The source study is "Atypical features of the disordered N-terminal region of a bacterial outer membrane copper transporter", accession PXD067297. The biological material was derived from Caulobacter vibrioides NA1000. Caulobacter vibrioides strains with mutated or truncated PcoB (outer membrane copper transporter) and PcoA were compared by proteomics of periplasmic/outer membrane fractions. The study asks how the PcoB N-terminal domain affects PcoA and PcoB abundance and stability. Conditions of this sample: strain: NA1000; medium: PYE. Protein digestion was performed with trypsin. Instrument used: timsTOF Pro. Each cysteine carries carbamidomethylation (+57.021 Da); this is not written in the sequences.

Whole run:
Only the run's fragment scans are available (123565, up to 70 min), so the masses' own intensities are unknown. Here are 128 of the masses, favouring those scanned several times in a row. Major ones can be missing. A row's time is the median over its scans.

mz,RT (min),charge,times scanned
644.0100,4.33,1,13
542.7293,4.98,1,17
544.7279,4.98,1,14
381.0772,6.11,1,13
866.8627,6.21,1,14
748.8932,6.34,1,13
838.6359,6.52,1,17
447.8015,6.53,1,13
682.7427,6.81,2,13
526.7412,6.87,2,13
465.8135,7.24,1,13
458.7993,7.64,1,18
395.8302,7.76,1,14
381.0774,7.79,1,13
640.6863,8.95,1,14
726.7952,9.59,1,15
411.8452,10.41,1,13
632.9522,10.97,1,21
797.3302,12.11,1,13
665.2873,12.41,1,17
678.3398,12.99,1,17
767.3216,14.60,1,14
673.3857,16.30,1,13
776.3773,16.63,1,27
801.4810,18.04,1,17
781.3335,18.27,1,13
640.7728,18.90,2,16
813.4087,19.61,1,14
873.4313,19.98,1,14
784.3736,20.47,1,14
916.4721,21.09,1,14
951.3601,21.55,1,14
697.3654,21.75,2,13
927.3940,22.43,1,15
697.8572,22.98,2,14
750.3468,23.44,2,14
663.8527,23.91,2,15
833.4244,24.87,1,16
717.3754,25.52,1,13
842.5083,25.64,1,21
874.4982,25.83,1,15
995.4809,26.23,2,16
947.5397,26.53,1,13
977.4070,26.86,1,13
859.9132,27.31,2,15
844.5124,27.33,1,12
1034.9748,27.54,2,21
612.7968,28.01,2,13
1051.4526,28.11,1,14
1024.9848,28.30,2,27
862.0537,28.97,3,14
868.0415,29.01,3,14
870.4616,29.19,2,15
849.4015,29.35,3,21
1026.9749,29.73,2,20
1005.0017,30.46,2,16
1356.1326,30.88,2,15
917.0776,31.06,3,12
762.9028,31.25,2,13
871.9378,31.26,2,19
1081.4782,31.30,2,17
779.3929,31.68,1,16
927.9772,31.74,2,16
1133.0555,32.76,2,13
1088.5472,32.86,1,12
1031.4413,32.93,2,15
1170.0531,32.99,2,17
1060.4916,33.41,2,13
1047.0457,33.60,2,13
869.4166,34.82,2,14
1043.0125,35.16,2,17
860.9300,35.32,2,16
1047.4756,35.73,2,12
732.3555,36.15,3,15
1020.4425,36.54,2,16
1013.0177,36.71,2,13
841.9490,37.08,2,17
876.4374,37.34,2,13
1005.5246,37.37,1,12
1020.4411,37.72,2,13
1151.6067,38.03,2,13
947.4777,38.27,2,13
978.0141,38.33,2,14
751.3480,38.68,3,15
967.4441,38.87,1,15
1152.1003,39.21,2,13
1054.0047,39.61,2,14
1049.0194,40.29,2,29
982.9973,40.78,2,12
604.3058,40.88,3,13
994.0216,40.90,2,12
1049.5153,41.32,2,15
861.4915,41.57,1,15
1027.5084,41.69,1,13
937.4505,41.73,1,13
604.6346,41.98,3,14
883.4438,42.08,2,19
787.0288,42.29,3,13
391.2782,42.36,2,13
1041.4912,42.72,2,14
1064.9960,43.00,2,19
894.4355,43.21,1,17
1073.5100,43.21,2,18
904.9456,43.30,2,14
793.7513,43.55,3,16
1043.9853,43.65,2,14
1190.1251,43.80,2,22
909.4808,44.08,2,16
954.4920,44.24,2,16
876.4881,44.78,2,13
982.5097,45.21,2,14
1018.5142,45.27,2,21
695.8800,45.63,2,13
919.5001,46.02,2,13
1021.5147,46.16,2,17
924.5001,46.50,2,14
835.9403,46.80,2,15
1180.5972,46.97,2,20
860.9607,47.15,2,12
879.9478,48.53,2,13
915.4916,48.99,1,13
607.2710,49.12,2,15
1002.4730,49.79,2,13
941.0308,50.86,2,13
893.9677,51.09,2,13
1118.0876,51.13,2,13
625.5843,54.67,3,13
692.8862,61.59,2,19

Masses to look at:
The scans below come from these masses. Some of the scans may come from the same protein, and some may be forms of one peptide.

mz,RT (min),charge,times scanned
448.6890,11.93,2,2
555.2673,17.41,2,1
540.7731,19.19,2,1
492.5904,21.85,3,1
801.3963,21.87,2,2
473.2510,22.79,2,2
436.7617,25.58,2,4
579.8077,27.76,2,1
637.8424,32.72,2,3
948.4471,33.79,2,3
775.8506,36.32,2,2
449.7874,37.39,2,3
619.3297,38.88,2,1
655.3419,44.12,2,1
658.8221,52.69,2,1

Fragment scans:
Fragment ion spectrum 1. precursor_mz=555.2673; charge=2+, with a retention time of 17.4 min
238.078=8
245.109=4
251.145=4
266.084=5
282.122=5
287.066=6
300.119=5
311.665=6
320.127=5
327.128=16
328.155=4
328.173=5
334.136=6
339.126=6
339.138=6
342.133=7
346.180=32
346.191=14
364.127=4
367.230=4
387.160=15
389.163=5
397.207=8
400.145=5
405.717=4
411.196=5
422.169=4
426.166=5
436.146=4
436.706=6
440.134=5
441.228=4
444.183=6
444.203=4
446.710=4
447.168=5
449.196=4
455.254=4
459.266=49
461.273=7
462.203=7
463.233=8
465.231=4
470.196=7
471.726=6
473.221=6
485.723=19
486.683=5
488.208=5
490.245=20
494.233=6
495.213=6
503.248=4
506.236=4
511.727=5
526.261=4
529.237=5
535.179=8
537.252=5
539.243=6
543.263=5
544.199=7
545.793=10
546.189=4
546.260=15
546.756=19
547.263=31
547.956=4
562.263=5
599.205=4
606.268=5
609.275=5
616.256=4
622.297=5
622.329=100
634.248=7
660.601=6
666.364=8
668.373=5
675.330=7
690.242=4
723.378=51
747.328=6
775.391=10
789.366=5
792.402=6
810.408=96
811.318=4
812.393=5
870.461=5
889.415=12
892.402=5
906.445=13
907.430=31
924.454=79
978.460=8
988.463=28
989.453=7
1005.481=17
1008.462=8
Call: NANSTYLNGR
Match confidence: 99%
From: Glucokinase (CCNA_02549, A0A0H3CAT2)
Marked peaks:
mz,ion
346.180,y3+
459.266,y4+
622.329,y5+
311.665,y5++
723.378,y6+
810.408,y7+
924.454,y8+
387.160,b4+
488.208,b5+
328.173,y3-H2O+
792.402,y7-H2O+
906.445,y8-H2O+
907.430,y8-NH3+
978.460,y9-NH3+
282.122,b3-H2O+
470.196,b5-H2O+
634.248,b6-NH3+
747.328,b7-NH3+
546.260,p-H2O++
546.756,p-NH3++
465.231,int STYL

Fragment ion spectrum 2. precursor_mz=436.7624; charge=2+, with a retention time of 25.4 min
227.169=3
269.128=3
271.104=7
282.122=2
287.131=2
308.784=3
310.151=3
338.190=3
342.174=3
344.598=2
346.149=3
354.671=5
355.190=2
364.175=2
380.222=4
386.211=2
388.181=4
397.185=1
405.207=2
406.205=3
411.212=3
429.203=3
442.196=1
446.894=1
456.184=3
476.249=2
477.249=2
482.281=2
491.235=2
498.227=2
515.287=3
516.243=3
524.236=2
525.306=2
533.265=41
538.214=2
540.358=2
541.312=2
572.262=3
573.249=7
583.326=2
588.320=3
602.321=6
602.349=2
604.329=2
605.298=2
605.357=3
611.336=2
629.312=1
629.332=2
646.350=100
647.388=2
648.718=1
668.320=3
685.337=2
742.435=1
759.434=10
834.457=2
Call: LILGATER
Match confidence: 99%
From: DUF2336 domain-containing protein (CCNA_02408, A0A0H3CC06)
Marked peaks:
mz,ion
405.207,y3+
476.249,y4+
533.265,y5+
646.350,y6+
759.434,y7+
380.222,y7++
287.131,y2-NH3+
388.181,y3-NH3+
516.243,y5-NH3+
629.332,y6-NH3+

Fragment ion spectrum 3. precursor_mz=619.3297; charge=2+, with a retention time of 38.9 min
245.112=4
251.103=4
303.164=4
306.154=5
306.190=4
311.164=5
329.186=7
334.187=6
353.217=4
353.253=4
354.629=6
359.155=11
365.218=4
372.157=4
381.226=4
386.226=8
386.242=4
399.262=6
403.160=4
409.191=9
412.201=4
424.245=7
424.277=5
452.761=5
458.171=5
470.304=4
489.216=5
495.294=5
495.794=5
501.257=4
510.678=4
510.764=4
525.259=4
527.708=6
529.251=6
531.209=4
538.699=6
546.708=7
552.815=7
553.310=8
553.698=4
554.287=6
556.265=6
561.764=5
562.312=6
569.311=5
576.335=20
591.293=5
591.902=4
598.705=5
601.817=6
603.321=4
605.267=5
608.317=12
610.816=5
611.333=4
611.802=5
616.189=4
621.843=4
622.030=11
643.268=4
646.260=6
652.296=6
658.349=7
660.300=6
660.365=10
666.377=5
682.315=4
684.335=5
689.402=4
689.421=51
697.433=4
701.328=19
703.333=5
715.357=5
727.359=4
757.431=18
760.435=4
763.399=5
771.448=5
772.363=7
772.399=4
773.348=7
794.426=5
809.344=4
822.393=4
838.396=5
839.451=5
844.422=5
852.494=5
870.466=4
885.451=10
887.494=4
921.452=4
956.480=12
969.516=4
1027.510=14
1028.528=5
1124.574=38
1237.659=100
Call: LPAAIAPHVFSD
Match confidence: 99%
From: Glucokinase (CCNA_02549, A0A0H3CAT2)
Marked peaks:
mz,ion
701.328,y6+
772.363,y7+
885.451,y8+
956.480,y9+
1027.510,y10+
1124.574,y11+
353.217,b4+
771.448,b8+
386.226,b8++
552.815,b11++
852.494,b9-H2O+
610.816,p-NH3++
1237.659,p+

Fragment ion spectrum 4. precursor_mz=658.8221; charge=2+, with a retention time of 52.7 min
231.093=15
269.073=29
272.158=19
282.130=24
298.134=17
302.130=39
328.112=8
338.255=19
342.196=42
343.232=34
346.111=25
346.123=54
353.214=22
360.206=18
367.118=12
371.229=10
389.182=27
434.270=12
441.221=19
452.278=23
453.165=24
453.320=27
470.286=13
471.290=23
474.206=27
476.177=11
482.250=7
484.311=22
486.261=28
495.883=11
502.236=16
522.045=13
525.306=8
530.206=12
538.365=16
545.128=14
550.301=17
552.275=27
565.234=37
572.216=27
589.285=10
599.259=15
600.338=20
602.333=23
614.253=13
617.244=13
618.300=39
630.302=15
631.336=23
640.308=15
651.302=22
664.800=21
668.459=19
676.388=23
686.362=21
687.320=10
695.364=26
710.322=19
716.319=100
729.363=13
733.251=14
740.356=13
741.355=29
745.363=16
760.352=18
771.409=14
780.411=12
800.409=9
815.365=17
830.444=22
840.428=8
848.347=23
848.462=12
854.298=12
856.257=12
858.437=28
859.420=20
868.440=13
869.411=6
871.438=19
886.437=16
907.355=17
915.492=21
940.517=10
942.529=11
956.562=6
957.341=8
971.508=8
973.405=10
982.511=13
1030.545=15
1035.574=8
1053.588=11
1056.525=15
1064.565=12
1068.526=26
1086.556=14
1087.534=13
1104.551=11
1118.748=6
Call: SLAVVCDLIDPD
Match confidence: 85%
Next best: something else, 15%
From: Glucokinase (CCNA_02549, A0A0H3CAT2)
Marked peaks:
mz,ion
346.123,y3+
687.320,y6+
272.158,b3+
371.229,b4+
745.363,b7+
858.437,b8+
971.508,b9+
1086.556,b10+
328.112,y3-H2O+
353.214,b4-H2O+
452.278,b5-H2O+
840.428,b8-H2O+
1068.526,b10-H2O+
343.232,a4+
830.444,a8+

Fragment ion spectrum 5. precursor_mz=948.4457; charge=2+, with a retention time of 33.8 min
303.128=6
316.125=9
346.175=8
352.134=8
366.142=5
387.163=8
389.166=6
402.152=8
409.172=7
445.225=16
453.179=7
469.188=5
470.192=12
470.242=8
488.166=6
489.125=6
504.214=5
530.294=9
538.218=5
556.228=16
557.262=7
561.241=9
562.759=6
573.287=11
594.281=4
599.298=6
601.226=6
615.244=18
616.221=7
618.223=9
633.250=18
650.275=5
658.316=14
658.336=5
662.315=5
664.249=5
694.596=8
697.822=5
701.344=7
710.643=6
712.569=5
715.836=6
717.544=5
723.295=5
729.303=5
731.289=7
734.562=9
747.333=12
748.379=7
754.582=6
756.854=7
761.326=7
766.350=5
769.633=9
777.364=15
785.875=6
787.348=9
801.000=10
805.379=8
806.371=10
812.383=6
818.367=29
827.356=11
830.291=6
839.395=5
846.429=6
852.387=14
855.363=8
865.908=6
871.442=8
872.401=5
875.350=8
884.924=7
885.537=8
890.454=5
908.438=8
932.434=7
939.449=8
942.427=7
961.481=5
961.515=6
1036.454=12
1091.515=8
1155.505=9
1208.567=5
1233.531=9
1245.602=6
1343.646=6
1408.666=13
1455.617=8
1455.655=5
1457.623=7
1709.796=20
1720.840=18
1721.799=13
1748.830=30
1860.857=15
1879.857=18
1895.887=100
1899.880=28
Relative to scan 1, this peptide measures about 786.36 Da heavier. The peaks in common include scan 1's b4+. Shifted by that mass: that scan's y4+ to 1245.602 (y11+ here), y5+ to 1408.666 (y12+ here).
Call: NANSTYLNGRPFGENLE
Match confidence: 99%
From: Glucokinase (CCNA_02549, A0A0H3CAT2)
Marked peaks:
mz,ion
561.241,y5+
805.379,y7+
961.481,y8+
1245.602,y11+
1408.666,y12+
387.163,b4+
1091.515,b10+
818.367,b15++
1748.830,b16+
787.348,y7-H2O+
470.192,b5-H2O+
633.250,b6-H2O+
747.333,b7-NH3+
865.908,b16-H2O++
939.449,p-H2O++
1895.887,p+

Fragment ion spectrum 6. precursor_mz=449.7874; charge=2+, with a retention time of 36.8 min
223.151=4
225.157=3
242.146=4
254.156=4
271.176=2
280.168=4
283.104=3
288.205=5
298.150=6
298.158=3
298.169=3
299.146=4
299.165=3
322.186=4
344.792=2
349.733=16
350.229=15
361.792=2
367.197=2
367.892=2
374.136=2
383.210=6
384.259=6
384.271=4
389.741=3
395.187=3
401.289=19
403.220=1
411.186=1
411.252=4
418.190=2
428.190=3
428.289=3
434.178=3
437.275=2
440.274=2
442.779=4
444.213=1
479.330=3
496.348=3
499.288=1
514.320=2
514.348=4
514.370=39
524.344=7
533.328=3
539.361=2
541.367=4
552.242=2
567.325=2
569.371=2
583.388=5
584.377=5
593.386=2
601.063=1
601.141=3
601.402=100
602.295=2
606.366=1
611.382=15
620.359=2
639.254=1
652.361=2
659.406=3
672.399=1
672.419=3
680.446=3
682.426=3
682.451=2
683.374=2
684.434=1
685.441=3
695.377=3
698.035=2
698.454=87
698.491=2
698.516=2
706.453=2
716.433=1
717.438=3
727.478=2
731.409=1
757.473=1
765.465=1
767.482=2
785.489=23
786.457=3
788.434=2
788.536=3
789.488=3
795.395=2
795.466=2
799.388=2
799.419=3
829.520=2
Call: LSPSLILR
Match confidence: 99%
From: DUF2336 domain-containing protein (CCNA_02408, A0A0H3CC06)
Marked peaks:
mz,ion
288.205,y2+
401.289,y3+
514.370,y4+
601.402,y5+
698.454,y6+
349.733,y6++
785.489,y7+
611.382,b6+
271.176,y2-NH3+
384.259,y3-NH3+
583.388,y5-H2O+
584.377,y5-NH3+
680.446,y6-H2O+
767.482,y7-H2O+
280.168,b3-H2O+
367.197,b4-H2O+
706.453,b7-H2O+
524.344,int PSLIL

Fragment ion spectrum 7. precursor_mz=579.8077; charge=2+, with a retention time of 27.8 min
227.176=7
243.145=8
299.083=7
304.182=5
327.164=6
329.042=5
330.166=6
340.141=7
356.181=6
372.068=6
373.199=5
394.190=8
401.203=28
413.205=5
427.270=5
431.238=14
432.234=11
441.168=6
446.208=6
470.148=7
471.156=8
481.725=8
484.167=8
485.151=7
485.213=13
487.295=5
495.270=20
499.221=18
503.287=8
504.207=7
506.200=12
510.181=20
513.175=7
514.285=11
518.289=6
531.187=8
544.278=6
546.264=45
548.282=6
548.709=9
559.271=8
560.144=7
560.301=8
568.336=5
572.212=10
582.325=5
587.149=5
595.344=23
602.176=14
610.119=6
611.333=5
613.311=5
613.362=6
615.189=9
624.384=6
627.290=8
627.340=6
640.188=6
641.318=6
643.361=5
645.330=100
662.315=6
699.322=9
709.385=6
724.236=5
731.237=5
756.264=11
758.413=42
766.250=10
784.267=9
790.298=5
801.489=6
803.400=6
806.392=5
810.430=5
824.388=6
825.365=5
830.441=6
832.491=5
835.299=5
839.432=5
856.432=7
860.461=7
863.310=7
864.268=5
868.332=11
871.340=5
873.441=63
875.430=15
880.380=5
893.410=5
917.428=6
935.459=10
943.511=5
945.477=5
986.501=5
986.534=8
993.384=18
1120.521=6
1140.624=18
Call: ATIDLVDQAGR
Match confidence: 99%
From: DUF2336 domain-containing protein (CCNA_02408, A0A0H3CC06)
Marked peaks:
mz,ion
431.238,y4+
546.264,y5+
645.330,y6+
758.413,y7+
873.441,y8+
986.534,y9+
401.203,b4+
514.285,b5+
613.362,b6+
856.432,b8+
595.344,b6-H2O+
330.166,int TID

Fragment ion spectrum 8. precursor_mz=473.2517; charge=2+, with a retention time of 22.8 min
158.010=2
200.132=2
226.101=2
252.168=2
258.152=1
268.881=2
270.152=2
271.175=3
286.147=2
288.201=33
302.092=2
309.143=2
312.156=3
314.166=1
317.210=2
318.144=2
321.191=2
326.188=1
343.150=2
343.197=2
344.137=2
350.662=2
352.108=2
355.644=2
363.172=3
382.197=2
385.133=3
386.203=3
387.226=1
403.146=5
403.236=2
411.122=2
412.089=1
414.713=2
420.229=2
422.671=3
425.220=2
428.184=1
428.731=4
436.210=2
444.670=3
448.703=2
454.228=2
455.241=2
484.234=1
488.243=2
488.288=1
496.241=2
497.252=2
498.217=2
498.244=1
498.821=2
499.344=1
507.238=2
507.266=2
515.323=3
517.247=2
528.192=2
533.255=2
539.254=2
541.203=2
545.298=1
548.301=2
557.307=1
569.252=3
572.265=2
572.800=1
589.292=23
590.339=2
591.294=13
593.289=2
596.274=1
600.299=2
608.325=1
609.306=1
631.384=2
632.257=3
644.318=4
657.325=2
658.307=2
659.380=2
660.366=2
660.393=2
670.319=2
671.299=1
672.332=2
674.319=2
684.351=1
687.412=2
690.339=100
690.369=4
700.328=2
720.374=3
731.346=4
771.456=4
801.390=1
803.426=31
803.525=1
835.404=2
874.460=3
Call: AALTDADIR
Match confidence: 99%
From: DUF2336 domain-containing protein (CCNA_02408, A0A0H3CC06)
Marked peaks:
mz,ion
288.201,y2+
589.292,y5+
690.339,y6+
803.426,y7+
874.460,y8+
658.307,b7+
271.175,y2-NH3+
386.203,y3-NH3+
572.265,y5-NH3+
286.147,y5-H2O++
672.332,y6-H2O+
428.731,y8-H2O++
454.228,b5-H2O+
403.146,int TDAD

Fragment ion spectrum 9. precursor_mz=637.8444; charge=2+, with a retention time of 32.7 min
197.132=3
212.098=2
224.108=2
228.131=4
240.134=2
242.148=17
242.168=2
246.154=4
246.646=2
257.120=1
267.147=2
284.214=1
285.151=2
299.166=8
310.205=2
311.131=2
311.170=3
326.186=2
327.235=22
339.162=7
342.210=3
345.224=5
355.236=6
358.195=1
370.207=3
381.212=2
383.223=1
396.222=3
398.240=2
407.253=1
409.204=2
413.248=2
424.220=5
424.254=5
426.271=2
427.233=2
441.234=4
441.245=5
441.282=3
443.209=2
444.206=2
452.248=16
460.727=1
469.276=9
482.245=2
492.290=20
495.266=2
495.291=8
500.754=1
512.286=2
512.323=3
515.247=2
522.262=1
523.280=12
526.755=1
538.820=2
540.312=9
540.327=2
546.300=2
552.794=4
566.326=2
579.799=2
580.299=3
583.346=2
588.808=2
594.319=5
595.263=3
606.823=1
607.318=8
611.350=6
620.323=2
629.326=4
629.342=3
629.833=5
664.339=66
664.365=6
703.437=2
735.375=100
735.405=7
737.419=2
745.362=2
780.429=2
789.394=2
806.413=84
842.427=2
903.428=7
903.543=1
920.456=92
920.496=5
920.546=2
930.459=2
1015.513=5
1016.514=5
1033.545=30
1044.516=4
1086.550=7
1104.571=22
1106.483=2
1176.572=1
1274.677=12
Call: VAALNAAGDFVAR
Match confidence: 99%
From: Glucokinase (CCNA_02549, A0A0H3CAT2)
Marked peaks:
mz,ion
246.154,y2+
345.224,y3+
492.290,y4+
607.318,y5+
664.339,y6+
735.375,y7+
806.413,y8+
920.456,y9+
460.727,y9++
1033.545,y10+
1104.571,y11+
552.794,y11++
242.148,b3+
355.236,b4+
469.276,b5+
540.312,b6+
611.350,b7+
930.459,b10+
789.394,y8-NH3+
903.428,y9-NH3+
1016.514,y10-NH3+
579.799,y12-NH3++
452.248,b5-NH3+
523.280,b6-NH3+
594.319,b7-NH3+
441.282,a5+
629.326,p-NH3++
1274.677,p+
370.207,int AALN
629.833,p-NH3++ isotope

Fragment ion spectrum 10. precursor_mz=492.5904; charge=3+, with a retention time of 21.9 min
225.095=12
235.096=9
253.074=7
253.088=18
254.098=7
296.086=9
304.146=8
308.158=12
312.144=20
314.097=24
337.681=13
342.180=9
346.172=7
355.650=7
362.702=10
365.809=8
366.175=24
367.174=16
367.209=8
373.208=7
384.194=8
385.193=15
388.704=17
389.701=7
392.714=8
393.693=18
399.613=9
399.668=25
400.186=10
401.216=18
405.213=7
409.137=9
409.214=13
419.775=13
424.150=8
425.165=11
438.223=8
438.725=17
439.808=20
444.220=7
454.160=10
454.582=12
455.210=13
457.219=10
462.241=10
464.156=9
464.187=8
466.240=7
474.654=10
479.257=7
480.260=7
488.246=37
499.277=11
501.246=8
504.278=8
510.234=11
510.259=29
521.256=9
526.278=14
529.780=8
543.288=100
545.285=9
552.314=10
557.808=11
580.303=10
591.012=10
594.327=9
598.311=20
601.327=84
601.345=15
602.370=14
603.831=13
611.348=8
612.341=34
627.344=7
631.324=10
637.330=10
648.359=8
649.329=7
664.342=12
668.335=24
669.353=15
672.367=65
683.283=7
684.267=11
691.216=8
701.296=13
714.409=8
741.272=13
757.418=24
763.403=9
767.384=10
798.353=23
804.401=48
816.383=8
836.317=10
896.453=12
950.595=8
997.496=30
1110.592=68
Call: DHILTSHALSPER
Match confidence: 99%
From: DUF2336 domain-containing protein (CCNA_02408, A0A0H3CC06)
Marked peaks:
mz,ion
401.216,y3+
488.246,y4+
601.327,y5+
672.367,y6+
405.213,y7++
896.453,y8+
997.496,y9+
1110.592,y10+
612.341,y11++
366.175,b3+
479.257,b4+
580.303,b5+
804.401,b7+
438.223,b8++
384.194,y3-NH3+
603.831,y11-NH3++
649.329,b6-H2O+
393.693,b7-H2O++
225.095,a2+
552.314,a5+

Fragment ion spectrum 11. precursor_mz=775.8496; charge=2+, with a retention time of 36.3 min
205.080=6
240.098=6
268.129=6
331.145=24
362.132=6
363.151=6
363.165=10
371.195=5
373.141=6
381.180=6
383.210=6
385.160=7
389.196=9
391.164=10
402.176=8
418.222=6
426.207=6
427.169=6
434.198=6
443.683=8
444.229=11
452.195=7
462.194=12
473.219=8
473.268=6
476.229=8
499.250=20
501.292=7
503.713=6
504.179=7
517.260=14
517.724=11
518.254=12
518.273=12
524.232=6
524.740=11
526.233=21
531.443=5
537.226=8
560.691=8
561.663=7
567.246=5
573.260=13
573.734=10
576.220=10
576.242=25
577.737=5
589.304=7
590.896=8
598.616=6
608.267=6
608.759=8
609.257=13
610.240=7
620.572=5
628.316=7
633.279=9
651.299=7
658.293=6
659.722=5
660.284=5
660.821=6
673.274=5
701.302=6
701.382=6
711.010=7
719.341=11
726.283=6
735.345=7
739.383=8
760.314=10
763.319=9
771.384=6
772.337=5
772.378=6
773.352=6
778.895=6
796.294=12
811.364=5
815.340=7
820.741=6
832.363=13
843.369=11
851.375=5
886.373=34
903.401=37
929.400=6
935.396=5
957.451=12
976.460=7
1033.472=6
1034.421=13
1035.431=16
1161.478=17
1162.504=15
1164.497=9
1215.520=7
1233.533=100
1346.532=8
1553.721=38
Call: DAGFANGQAAMQAIGE
Match confidence: 99%
From: Glucokinase (CCNA_02549, A0A0H3CAT2)
Marked peaks:
mz,ion
205.080,y2+
389.196,y4+
517.260,y5+
719.341,y7+
391.164,b4+
462.194,b5+
576.242,b6+
832.363,b9+
903.401,b10+
1034.421,b11+
1162.504,b12+
1233.533,b13+
371.195,y4-H2O+
499.250,y5-H2O+
772.378,y8-H2O+
773.352,y8-NH3+
957.451,y10-H2O+
815.340,b9-NH3+
886.373,b10-NH3+
1215.520,b13-H2O+
363.165,a4+
331.145,int AMQ
444.229,int MQAI
1035.431,b11+ isotope

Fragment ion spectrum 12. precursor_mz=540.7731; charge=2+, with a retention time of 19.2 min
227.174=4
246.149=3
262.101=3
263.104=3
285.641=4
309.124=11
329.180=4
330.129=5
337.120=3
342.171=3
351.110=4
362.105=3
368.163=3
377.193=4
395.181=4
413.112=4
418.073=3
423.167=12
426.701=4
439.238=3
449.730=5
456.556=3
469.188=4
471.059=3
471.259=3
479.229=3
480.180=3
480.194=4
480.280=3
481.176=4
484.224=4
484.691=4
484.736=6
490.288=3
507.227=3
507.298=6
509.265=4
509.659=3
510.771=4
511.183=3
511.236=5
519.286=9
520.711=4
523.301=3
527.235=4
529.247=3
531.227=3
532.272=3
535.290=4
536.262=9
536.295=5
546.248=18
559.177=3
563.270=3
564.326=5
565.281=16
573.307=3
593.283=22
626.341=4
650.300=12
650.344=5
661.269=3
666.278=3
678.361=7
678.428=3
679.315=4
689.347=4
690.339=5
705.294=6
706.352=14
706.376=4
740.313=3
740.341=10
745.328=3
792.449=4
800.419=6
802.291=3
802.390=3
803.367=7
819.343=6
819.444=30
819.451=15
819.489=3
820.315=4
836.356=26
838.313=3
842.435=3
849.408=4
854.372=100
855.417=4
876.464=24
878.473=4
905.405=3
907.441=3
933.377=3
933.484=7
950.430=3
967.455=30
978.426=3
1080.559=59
Call: IINGHNGIGGE
Match confidence: 99%
From: Glucokinase (CCNA_02549, A0A0H3CAT2)
Marked peaks:
mz,ion
262.101,y3+
546.248,y6+
740.341,y8+
854.372,y9+
967.455,y10+
484.224,y10++
227.174,b2+
535.290,b5+
706.352,b7+
819.444,b8+
876.464,b9+
933.484,b10+
666.278,y7-NH3+
836.356,y9-H2O+
950.430,y10-NH3+
507.298,a5+
678.361,a7+

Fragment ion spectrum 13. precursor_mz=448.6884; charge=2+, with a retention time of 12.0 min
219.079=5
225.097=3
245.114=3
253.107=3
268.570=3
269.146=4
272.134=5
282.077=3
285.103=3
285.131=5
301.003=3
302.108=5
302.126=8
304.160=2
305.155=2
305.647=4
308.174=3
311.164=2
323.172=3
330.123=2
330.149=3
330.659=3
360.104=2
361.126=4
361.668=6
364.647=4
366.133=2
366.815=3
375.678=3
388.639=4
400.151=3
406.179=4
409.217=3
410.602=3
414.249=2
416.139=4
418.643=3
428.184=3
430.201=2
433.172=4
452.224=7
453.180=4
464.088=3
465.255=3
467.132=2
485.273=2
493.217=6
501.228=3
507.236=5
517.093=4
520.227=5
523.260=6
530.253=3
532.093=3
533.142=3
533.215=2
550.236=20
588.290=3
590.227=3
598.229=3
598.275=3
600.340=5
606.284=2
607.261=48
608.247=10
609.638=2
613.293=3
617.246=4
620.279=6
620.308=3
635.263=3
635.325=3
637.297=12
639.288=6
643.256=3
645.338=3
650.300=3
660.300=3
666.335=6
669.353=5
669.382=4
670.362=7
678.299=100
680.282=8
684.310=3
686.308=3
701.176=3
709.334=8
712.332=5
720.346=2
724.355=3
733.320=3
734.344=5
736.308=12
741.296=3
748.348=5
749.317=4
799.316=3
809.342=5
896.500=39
Call: SMAGGSCAR
Match confidence: 99%
From: Glucokinase (CCNA_02549, A0A0H3CAT2)
Marked peaks:
mz,ion
406.179,y3+
493.217,y4+
550.236,y5+
607.261,y6+
678.299,y7+
809.342,y8+
219.079,b2+
533.215,y5-NH3+
590.227,y6-NH3+
660.300,y7-H2O+

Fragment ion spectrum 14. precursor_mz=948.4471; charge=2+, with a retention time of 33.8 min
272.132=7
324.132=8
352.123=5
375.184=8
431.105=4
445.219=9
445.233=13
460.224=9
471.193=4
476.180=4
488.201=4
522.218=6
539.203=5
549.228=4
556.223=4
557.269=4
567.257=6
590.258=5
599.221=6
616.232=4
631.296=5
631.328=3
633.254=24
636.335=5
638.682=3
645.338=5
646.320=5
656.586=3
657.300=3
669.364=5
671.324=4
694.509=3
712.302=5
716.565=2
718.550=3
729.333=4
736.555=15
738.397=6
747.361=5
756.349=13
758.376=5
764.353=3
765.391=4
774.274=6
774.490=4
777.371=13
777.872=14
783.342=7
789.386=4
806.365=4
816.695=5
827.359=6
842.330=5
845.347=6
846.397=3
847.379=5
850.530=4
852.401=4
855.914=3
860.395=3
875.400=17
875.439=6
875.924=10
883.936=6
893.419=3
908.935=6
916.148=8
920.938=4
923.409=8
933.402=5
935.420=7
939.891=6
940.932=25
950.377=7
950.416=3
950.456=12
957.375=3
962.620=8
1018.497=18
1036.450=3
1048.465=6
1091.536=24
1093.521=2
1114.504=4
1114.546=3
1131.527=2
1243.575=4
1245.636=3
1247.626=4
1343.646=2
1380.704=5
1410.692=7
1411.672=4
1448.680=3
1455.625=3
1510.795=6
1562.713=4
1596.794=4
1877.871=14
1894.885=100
Against scan 1, the neutral mass is about 786.36 Da heavier. Recurring here: scan 1's b5+. Moved by the same mass: that scan's y4+ to 1245.636 (y11+ here), y7+ to 1596.794 (y14+ here).
Call: NANSTYLNGRPFGENLE
Match confidence: 99%
From: Glucokinase (CCNA_02549, A0A0H3CAT2)
Marked peaks:
mz,ion
375.184,y3+
1018.497,y9+
1245.636,y11+
1596.794,y14+
855.914,y15++
488.201,b5+
764.353,b7+
935.420,b9+
1091.536,b10+
1114.546,y10-H2O+
847.379,y15-NH3++
633.254,b6-H2O+
860.395,b8-H2O+
272.132,a3+

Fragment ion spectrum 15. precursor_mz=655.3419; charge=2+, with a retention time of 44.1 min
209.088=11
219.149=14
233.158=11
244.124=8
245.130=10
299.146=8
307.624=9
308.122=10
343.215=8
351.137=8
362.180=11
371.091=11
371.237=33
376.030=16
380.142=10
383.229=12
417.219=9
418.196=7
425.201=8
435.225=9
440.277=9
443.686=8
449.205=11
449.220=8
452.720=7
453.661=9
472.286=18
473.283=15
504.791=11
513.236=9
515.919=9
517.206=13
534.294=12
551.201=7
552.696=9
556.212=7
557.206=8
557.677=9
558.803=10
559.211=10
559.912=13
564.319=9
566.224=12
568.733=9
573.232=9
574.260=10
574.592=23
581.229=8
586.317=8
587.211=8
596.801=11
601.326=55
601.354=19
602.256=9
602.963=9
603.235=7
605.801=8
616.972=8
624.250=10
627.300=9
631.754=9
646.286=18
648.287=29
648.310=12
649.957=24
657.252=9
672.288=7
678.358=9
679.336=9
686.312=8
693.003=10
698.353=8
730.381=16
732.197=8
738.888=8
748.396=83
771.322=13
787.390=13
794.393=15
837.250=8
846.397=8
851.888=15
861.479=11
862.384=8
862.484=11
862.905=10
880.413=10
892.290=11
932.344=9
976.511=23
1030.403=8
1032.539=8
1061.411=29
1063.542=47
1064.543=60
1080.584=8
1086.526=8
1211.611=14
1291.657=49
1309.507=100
Call: VFSDIFETPVR
Match confidence: 99%
From: Glucokinase (CCNA_02549, A0A0H3CAT2)
Marked peaks:
mz,ion
371.237,y3+
472.286,y4+
601.326,y5+
748.396,y6+
861.479,y7+
976.511,y8+
1063.542,y9+
605.801,y10++
449.205,b4+
730.381,y6-H2O+
596.801,y10-H2O++
219.149,a2+
862.484,y7+ isotope
1064.543,y9+ isotope

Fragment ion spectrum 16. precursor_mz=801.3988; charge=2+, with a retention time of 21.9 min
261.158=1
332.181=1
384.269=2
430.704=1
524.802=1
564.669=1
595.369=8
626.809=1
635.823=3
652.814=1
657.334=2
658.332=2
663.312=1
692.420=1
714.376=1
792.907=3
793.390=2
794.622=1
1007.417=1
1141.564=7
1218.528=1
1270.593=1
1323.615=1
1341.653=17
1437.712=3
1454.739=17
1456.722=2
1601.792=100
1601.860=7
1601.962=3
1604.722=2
Call: VRKPNPGNYDEALE
Match confidence: 99%
From: Glucokinase (CCNA_02549, A0A0H3CAT2)
Marked peaks:
mz,ion
332.181,y3+
1007.417,y9+
1218.528,y11+
384.269,b3+
595.369,b5+
692.420,b6+
1141.564,b10+
1270.593,b11+
635.823,b11++
1341.653,b12+
1454.739,b13+
626.809,b11-H2O++
1437.712,b13-NH3+
1601.792,p+

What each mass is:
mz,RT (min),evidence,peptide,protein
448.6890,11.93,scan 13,SMAGGSCAR,Glucokinase (A0A0H3CAT2)
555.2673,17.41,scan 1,NANSTYLNGR,Glucokinase (A0A0H3CAT2)
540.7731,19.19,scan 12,IINGHNGIGGE,Glucokinase (A0A0H3CAT2)
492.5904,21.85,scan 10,DHILTSHALSPER,DUF2336 domain-containing protein (A0A0H3CC06)
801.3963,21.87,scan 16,VRKPNPGNYDEALE,Glucokinase (A0A0H3CAT2)
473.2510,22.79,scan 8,AALTDADIR,DUF2336 domain-containing protein (A0A0H3CC06)
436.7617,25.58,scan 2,LILGATER,DUF2336 domain-containing protein (A0A0H3CC06)
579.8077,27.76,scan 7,ATIDLVDQAGR,DUF2336 domain-containing protein (A0A0H3CC06)
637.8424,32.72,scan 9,VAALNAAGDFVAR,Glucokinase (A0A0H3CAT2)
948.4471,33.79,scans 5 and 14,NANSTYLNGRPFGENLE,Glucokinase (A0A0H3CAT2)
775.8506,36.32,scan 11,DAGFANGQAAMQAIGE,Glucokinase (A0A0H3CAT2)
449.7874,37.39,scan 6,LSPSLILR,DUF2336 domain-containing protein (A0A0H3CC06)
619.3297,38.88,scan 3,LPAAIAPHVFSD,Glucokinase (A0A0H3CAT2)
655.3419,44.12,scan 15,VFSDIFETPVR,Glucokinase (A0A0H3CAT2)
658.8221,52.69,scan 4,SLAVVCDLIDPD,Glucokinase (A0A0H3CAT2)

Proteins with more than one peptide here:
- Scans 1, 3, 4, 5, 9, 11, 12, 13, 14, 15 and 16: 10 peptides of Glucokinase (CCNA_02549, A0A0H3CAT2). These scans cover residues 15-41, 52-60, 78-94, 145-155, 194-209, 228-239 and 257-275 of its 296 residues.
- Scans 2, 6, 7, 8 and 10: 5 peptides of DUF2336 domain-containing protein (CCNA_02408, A0A0H3CC06). These scans cover residues 6-14, 204-216, 220-238 and 255-262 of its 377 residues.